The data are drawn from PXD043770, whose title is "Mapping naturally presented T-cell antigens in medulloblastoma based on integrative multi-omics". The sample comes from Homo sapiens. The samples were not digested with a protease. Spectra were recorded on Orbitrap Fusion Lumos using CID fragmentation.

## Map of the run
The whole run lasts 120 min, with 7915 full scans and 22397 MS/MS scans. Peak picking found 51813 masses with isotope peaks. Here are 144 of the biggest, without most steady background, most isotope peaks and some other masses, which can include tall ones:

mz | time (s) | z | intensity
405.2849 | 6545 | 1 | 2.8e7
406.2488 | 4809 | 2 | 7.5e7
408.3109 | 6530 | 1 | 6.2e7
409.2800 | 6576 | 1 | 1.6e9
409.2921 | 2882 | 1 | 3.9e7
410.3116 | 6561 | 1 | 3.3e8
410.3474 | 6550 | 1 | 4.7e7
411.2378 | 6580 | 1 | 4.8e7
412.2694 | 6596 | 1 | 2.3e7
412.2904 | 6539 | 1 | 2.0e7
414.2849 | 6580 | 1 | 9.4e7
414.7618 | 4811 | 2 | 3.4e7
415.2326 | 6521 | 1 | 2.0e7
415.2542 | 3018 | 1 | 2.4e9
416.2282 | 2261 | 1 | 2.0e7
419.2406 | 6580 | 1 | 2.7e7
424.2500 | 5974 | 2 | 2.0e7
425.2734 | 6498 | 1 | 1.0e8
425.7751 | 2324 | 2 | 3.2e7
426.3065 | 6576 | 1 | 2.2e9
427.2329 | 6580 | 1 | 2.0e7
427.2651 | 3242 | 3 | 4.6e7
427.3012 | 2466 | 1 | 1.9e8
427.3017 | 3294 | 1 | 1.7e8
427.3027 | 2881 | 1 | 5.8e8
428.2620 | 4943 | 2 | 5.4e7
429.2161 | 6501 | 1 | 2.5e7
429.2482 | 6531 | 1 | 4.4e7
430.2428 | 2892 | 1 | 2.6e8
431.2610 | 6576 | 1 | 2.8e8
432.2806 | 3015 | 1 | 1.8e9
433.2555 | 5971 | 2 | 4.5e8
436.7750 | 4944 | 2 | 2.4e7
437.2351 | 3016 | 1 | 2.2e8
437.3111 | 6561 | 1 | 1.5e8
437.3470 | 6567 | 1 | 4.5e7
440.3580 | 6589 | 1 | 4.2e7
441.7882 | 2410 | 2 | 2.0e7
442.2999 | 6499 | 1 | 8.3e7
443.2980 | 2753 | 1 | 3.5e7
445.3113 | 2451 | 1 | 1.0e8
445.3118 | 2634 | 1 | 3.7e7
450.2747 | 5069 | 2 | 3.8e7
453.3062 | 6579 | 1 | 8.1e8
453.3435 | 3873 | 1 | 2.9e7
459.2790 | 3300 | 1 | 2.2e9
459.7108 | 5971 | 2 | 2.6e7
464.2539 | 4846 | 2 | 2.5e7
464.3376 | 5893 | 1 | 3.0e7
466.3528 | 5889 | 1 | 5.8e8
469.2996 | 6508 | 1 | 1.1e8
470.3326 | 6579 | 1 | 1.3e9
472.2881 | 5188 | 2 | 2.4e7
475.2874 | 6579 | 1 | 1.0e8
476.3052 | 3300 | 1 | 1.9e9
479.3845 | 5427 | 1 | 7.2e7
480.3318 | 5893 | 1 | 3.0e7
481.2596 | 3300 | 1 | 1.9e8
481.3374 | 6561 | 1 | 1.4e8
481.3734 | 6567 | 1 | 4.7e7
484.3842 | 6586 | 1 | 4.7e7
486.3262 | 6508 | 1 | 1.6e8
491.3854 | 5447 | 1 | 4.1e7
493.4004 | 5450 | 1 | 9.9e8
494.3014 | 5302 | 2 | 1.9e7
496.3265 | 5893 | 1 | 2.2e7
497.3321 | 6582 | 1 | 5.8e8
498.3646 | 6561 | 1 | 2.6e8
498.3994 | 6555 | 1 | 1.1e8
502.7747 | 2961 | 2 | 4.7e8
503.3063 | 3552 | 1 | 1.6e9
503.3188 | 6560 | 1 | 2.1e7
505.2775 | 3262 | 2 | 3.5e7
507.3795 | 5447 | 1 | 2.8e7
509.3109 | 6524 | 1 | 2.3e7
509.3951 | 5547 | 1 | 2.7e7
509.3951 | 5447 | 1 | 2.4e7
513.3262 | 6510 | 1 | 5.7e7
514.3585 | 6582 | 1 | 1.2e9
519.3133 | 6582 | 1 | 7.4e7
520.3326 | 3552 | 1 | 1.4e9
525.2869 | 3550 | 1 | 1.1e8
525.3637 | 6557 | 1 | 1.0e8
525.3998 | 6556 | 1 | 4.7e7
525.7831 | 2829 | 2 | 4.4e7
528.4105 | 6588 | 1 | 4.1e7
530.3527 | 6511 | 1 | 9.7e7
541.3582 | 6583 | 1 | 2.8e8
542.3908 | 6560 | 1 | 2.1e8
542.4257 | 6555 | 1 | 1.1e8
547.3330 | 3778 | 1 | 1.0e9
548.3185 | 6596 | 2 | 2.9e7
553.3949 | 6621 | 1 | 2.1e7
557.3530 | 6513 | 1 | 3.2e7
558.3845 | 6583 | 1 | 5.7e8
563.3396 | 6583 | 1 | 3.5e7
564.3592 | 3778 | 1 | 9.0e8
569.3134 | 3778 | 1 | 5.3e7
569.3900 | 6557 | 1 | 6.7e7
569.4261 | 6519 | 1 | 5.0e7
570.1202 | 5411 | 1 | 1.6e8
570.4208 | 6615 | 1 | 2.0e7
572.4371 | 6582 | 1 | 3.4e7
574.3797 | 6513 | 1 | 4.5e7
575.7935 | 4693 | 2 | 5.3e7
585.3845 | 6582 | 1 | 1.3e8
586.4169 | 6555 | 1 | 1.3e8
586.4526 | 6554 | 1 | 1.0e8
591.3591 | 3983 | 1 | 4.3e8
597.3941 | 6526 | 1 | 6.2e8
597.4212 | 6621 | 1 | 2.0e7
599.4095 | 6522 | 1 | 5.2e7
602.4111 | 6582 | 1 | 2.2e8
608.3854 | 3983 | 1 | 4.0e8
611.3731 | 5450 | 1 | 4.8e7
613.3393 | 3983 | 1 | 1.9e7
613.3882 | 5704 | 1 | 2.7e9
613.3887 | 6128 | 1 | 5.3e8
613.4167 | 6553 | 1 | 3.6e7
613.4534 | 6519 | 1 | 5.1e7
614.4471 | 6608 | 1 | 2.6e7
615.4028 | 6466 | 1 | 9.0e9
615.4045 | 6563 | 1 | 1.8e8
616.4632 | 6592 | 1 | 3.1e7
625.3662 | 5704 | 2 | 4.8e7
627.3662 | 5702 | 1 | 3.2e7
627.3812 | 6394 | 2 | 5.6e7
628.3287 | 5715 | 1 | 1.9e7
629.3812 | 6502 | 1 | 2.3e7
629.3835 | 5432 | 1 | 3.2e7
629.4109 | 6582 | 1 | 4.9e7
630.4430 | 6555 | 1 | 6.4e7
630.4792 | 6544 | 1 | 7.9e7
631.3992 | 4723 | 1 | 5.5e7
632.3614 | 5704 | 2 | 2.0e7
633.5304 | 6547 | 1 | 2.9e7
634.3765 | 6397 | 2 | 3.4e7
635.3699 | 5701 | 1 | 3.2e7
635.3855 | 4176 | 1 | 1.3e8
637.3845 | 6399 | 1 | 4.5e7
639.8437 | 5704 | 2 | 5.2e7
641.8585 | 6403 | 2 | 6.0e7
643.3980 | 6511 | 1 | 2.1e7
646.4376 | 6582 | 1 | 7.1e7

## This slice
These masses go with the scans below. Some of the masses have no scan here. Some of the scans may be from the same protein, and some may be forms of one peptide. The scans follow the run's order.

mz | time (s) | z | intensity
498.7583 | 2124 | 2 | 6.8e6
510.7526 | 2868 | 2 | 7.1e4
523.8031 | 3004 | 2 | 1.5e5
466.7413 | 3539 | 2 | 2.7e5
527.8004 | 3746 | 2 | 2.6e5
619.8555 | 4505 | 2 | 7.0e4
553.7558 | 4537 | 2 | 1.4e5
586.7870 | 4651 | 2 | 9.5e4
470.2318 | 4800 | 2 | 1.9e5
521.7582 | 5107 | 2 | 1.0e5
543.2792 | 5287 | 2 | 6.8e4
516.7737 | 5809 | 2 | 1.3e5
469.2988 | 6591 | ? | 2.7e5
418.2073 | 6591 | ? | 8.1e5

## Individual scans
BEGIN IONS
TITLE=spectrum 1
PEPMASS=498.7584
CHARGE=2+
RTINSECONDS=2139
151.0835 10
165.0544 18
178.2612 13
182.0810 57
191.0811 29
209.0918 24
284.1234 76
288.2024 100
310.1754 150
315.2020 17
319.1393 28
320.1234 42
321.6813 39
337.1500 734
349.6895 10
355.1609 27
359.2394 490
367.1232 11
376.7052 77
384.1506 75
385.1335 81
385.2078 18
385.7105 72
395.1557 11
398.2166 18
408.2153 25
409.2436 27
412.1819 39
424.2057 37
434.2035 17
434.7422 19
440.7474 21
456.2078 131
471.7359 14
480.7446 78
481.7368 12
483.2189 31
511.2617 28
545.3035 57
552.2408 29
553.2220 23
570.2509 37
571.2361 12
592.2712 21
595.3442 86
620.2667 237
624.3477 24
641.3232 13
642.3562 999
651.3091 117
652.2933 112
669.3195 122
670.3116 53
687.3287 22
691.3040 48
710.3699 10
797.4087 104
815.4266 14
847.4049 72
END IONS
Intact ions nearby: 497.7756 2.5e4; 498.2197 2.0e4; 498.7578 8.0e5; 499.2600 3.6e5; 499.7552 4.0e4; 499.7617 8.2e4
Likeliest peptide: EPQPGEARL, probability 0.99
Protein: Carnitine O-palmitoyltransferase 1, liver isoform (CPT1A, P50416)
Marked peaks: 209.09: b2-H2O; 284.12: internal-PGE; 288.20: y2; 321.68: y6++; 337.15: b3-H2O; 355.16: b3; 359.24: y3; 376.71: y7-H2O++; 385.71: y7++; 412.18: internal-QPGE; 424.21: b8-H2O++; 434.20: b4-H2O; 511.26: internal-PGEAR; 545.30: y5; 620.27: b6-H2O; 624.35: y6-H2O; 642.36: y6; 691.30: b7-H2O; 847.40: b8-H2O

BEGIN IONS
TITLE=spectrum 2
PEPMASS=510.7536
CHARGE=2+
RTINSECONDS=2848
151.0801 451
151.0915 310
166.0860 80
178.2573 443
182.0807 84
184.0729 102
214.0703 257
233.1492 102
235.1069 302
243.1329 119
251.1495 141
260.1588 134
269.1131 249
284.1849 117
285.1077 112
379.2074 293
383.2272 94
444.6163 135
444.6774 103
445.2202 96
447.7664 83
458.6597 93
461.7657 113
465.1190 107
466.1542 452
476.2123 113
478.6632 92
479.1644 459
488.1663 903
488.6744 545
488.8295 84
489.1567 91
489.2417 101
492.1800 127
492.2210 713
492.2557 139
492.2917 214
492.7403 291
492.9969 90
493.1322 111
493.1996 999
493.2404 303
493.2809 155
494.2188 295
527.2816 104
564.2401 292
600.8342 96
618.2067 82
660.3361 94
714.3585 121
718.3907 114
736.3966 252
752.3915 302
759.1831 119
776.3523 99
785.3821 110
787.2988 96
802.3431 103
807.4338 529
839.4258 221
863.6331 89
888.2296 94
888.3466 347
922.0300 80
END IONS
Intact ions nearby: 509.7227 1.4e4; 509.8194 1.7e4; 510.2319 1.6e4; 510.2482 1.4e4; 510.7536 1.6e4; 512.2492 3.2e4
Likeliest peptide: TPLNTPQSY, probability 0.90
Protein: Protein THEMIS2 (THEMIS2, Q5TEJ8)
Marked peaks: 182.08: y1; 269.11: y2; 476.21: y4-H2O; 494.22: y4; 527.28: b5; 752.39: b7; 839.43: b8

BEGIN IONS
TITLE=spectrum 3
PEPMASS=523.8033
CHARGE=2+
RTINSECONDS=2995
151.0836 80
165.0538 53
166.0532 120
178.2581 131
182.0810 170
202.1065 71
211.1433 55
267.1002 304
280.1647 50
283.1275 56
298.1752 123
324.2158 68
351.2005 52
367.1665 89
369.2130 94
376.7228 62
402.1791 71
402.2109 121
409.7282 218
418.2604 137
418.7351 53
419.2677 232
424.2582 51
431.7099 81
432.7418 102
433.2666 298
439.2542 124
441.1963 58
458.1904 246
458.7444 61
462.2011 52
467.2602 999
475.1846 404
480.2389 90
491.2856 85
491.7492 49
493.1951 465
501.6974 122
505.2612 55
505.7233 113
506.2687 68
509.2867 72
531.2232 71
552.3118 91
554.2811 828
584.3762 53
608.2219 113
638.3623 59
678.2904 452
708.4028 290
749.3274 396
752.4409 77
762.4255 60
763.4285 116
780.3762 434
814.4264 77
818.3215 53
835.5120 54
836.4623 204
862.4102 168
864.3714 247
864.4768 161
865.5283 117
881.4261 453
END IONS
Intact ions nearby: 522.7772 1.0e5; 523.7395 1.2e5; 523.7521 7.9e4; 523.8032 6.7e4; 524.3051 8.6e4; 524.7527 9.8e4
Likeliest peptide: LPQGVRTIY, probability 0.99
Protein: Serine/threonine-protein kinase DCLK1 (DCLK1, O15075) (or a close relative)
Marked peaks: 182.08: y1; 211.14: b2; 376.72: b7++; 409.73: y7-H2O++; 418.74: y7++; 424.26: b8-H2O++; 433.27: b8++; 458.74: y8-NH3++; 467.26: y8++; 552.31: y4; 708.40: y6; 752.44: b7; 836.46: y7; 865.53: b8
Probable co-eluting peptide: LPEVDPETM[Oxidation] (2+), giving 166.05: y1; 267.10: y2; 439.25: b4; 493.20: y4; 554.28: b5; 608.22: y5; 780.38: b7; 881.43: b8

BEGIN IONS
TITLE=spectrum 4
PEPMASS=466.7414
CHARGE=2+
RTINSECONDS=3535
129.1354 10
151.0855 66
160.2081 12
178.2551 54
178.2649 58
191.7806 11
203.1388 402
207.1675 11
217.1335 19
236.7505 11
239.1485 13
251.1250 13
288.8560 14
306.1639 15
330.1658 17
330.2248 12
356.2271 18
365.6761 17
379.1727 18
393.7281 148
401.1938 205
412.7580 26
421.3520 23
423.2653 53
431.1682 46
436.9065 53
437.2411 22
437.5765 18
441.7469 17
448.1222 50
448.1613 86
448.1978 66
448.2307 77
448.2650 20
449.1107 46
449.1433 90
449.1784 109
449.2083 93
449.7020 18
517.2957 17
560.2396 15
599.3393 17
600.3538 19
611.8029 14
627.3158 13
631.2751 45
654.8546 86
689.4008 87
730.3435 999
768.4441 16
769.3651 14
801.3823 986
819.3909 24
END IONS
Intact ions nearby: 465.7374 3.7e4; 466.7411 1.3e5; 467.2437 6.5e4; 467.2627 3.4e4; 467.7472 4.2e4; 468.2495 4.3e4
Likeliest peptide: LPSDM[Oxidation]AVAL, probability 0.99
Protein: Plectin (PLEC, Q15149)
Marked peaks: 203.14: y2; 560.24: b5; 631.28: b6; 730.34: b7; 801.38: b8; 819.39: y8

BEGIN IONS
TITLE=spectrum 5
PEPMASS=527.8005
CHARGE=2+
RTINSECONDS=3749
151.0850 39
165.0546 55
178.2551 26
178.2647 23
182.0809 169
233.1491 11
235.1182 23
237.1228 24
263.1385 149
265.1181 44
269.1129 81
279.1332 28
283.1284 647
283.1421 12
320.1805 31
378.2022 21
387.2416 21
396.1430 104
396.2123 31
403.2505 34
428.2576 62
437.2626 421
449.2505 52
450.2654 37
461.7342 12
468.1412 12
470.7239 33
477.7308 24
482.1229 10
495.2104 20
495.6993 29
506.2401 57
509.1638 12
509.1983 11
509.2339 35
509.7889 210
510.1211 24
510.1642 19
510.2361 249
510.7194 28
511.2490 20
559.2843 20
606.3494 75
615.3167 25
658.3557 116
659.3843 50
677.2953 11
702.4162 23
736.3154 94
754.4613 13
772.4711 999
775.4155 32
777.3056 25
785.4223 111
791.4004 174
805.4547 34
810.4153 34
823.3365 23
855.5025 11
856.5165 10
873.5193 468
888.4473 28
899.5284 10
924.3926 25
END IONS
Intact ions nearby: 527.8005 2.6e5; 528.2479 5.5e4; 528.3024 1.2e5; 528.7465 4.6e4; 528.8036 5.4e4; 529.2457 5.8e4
Likeliest peptide: HPLTPLITY, probability 0.99
Protein: Lymphoid enhancer-binding factor 1 (LEF1, Q9UJU2) (or a close relative)
Marked peaks: 182.08: y1; 235.12: b2; 265.12: y2-H2O; 283.13: y2; 378.20: y3-H2O; 396.21: y3; 428.26: b8-H2O++; 437.26: b8++; 449.25: b4; 606.35: y5; 659.38: b6; 754.46: b7-H2O; 772.47: b7; 855.50: b8-H2O; 873.52: b8; 899.53: y8-H2O

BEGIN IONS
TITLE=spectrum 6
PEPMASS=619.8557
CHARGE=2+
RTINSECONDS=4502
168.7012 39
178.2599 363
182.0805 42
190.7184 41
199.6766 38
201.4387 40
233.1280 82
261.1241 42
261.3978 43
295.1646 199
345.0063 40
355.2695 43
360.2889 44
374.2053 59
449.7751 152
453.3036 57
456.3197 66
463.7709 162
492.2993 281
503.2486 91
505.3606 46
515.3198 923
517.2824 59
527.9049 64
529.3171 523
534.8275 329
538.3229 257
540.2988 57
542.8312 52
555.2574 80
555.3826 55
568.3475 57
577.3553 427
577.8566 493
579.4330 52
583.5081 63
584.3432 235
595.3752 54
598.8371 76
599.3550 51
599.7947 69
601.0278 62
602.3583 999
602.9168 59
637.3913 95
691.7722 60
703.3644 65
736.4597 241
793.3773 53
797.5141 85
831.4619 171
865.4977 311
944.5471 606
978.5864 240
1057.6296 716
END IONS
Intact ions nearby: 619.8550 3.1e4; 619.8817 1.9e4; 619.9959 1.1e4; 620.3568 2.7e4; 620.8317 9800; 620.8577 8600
Likeliest peptide: YPLEVTKLIY, probability 0.99
Protein: General transcription and DNA repair factor IIH helicase subunit XPD (ERCC2, P18074)
Marked peaks: 182.08: y1; 233.13: a2; 261.12: b2; 295.16: y2; 355.27: internal-KLI; 374.21: b3; 456.32: internal-TKLI; 463.77: b8-H2O++; 503.25: b4; 529.32: b9++; 538.32: y9++; 540.30: internal-PLEVT; 637.39: y5; 703.36: b6; 736.46: y6; 831.46: b7; 865.50: y7; 944.55: b8; 978.59: y8; 1057.63: b9

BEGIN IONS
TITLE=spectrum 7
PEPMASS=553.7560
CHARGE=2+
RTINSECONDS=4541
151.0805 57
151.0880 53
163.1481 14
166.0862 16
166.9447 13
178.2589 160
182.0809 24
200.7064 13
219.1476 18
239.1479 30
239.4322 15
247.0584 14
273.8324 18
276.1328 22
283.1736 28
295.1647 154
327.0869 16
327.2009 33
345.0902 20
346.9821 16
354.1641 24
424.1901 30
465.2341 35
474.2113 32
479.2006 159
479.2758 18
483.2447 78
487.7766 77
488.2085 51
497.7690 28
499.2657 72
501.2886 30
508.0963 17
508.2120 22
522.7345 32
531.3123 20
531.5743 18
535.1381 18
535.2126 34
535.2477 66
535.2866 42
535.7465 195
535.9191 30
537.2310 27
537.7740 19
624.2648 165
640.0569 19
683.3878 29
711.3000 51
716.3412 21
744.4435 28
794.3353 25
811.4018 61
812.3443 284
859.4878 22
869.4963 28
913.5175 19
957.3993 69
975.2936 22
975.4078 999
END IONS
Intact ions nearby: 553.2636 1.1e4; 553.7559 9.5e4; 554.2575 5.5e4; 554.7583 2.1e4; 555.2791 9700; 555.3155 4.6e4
Likeliest peptide: YPSEFSTYL, probability 0.98
Protein: Casein kinase I isoform epsilon (CSNK1E, P49674)
Marked peaks: 295.16: y2; 465.23: y4-H2O; 483.24: y4; 624.26: b5; 711.30: b6; 794.34: b7-H2O; 812.34: b7; 957.40: b8-H2O; 975.41: b8

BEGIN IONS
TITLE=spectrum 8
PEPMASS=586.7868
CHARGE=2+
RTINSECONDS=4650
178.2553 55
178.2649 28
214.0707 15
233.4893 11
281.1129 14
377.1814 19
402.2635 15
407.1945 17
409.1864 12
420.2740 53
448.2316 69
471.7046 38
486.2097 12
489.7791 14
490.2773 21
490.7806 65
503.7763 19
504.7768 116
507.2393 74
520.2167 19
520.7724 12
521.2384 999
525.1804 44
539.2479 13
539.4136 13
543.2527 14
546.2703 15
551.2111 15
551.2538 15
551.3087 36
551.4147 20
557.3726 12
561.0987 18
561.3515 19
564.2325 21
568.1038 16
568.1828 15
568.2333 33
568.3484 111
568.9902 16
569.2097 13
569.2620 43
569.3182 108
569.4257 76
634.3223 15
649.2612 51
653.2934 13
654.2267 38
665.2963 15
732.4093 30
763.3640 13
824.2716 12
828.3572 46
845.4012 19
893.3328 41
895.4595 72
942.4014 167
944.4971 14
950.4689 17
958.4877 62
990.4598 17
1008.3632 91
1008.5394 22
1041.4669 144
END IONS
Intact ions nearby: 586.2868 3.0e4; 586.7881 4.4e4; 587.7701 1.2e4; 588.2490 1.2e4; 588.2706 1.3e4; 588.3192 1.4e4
Likeliest peptide: VYFENLM[Oxidation]QL, probability 0.90
Protein: Tyrosine-protein kinase CSK (CSK, P41240)
Marked peaks: 407.19: y3; 521.24: b4-H2O; 539.25: b4; 634.32: y5; 653.29: b5; 763.36: y6; 1041.47: b8

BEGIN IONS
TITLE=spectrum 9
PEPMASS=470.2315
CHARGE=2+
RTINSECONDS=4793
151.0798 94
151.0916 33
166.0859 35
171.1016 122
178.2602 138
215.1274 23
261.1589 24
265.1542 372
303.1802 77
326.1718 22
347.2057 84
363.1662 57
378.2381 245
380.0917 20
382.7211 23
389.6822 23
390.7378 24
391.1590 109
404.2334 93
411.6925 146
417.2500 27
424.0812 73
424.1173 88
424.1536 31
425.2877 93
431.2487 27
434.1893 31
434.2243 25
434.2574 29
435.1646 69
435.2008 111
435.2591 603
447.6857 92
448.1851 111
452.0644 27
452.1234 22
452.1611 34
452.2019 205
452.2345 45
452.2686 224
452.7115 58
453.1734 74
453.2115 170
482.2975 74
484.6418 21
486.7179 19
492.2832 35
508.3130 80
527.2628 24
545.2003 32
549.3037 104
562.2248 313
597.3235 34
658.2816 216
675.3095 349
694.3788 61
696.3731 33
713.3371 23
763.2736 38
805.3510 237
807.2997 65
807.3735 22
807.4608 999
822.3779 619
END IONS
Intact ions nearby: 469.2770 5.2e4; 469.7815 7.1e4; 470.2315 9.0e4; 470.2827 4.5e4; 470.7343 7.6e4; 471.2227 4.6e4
Likeliest peptide: AGDFGNIFV, probability 0.98
Protein: Synaptotagmin-like protein 4 (SYTL4, Q96C24)
Marked peaks: 265.15: y2; 363.17: a4; 378.24: y3; 391.16: b4; 448.19: b5; 492.28: y4; 545.20: b6-NH3; 549.30: y5; 562.22: b6; 658.28: b7-NH3; 675.31: b7; 696.37: y6; 805.35: b8-NH3; 822.38: b8

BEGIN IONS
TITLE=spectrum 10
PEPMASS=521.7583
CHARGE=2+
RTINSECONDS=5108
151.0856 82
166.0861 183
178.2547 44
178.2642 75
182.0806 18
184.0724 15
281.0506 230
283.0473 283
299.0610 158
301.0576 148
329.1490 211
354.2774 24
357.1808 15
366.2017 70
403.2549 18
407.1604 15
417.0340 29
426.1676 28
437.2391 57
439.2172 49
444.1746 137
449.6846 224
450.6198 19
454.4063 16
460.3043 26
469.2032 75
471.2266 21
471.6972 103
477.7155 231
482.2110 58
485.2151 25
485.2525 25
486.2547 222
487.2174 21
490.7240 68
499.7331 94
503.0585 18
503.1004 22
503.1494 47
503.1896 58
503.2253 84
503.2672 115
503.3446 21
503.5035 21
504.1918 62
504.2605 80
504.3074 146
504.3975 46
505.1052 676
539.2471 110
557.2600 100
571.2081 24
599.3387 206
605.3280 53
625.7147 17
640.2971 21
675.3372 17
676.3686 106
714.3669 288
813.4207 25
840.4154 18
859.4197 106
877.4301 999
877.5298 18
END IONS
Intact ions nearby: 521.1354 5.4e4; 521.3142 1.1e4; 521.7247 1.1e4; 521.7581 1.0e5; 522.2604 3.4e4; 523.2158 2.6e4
Likeliest peptide: TPTSVLDYF, probability 0.99
Protein: Replication factor C subunit 1 (RFC1, P35251)
Marked peaks: 166.09: y1; 329.15: y2; 426.17: y3-H2O; 444.17: y3; 486.25: b5; 539.25: y4-H2O; 557.26: y4; 599.34: b6; 714.37: b7; 859.42: b8-H2O; 877.43: b8

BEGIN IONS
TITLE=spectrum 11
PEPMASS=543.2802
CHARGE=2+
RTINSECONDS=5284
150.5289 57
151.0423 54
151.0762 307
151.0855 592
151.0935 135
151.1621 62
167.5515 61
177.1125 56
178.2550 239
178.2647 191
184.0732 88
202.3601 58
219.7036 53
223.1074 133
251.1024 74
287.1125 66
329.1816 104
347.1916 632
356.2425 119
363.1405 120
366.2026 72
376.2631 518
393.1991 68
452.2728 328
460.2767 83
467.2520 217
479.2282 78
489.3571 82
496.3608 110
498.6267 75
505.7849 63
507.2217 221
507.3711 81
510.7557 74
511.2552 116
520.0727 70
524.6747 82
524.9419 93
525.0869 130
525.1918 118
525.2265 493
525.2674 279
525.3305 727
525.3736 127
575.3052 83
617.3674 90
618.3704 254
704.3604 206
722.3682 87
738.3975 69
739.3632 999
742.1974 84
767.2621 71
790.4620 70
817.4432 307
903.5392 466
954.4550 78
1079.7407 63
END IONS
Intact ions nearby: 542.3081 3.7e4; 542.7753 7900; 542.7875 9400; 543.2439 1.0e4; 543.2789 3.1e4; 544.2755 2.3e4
Likeliest peptide: SYIFDINTI, probability 0.99
Protein: GRB2-associated-binding protein 1 (GAB1, Q13480)
Marked peaks: 223.11: a2; 251.10: b2; 329.18: y3-H2O; 347.19: y3; 460.28: y4; 511.26: b4; 575.31: y5; 704.36: y6-H2O; 722.37: y6; 739.36: b6; 817.44: y7-H2O; 954.46: b8

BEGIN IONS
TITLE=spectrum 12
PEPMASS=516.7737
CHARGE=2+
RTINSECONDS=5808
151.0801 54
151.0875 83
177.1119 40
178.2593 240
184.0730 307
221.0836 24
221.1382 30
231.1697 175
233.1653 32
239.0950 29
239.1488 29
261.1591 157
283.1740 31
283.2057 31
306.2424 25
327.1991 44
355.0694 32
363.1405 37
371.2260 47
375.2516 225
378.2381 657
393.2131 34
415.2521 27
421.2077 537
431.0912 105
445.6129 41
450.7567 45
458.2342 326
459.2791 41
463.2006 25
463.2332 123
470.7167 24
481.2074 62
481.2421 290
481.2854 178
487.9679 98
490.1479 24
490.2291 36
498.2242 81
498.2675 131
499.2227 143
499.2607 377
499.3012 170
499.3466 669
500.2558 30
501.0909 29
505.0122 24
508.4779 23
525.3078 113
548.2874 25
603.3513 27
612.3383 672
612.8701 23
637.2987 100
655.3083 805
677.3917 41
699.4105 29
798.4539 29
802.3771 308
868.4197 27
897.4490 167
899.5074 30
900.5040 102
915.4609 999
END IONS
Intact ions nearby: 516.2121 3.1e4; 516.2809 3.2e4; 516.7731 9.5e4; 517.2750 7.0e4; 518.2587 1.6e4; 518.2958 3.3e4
Likeliest peptide: TYGVSFFLV, probability 0.99
Protein: Talin-1 (TLN1, Q9Y490) (or a close relative)
Marked peaks: 231.17: y2; 233.17: internal-FL-CO; 261.16: internal-FL; 378.24: y3; 393.21: a4; 421.21: b4; 481.24: internal-VSFF; 490.23: b5-H2O; 525.31: y4; 612.34: y5; 637.30: b6-H2O; 655.31: b6; 802.38: b7; 897.45: b8-H2O; 915.46: b8

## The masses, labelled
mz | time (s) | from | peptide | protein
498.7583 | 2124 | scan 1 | EPQPGEARL | CPT1A
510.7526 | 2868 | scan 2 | TPLNTPQSY | THEMIS2
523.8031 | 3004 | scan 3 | LPQGVRTIY | DCLK1 (or a close relative)
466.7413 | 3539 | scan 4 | LPSDM[Oxidation]AVAL | PLEC
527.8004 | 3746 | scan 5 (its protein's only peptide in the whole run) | HPLTPLITY | LEF1 (or a close relative) (rests on one peptide)
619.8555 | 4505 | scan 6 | YPLEVTKLIY | ERCC2
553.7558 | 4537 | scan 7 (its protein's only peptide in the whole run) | YPSEFSTYL | CSNK1E (rests on one peptide)
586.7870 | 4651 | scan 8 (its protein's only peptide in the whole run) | VYFENLM[Oxidation]QL | CSK (rests on one peptide)
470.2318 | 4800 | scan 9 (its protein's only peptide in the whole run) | AGDFGNIFV | SYTL4 (rests on one peptide)
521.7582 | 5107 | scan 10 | TPTSVLDYF | RFC1
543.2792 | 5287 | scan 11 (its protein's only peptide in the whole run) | SYIFDINTI | GAB1 (rests on one peptide)
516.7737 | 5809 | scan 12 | TYGVSFFLV | TLN1 (or a close relative)
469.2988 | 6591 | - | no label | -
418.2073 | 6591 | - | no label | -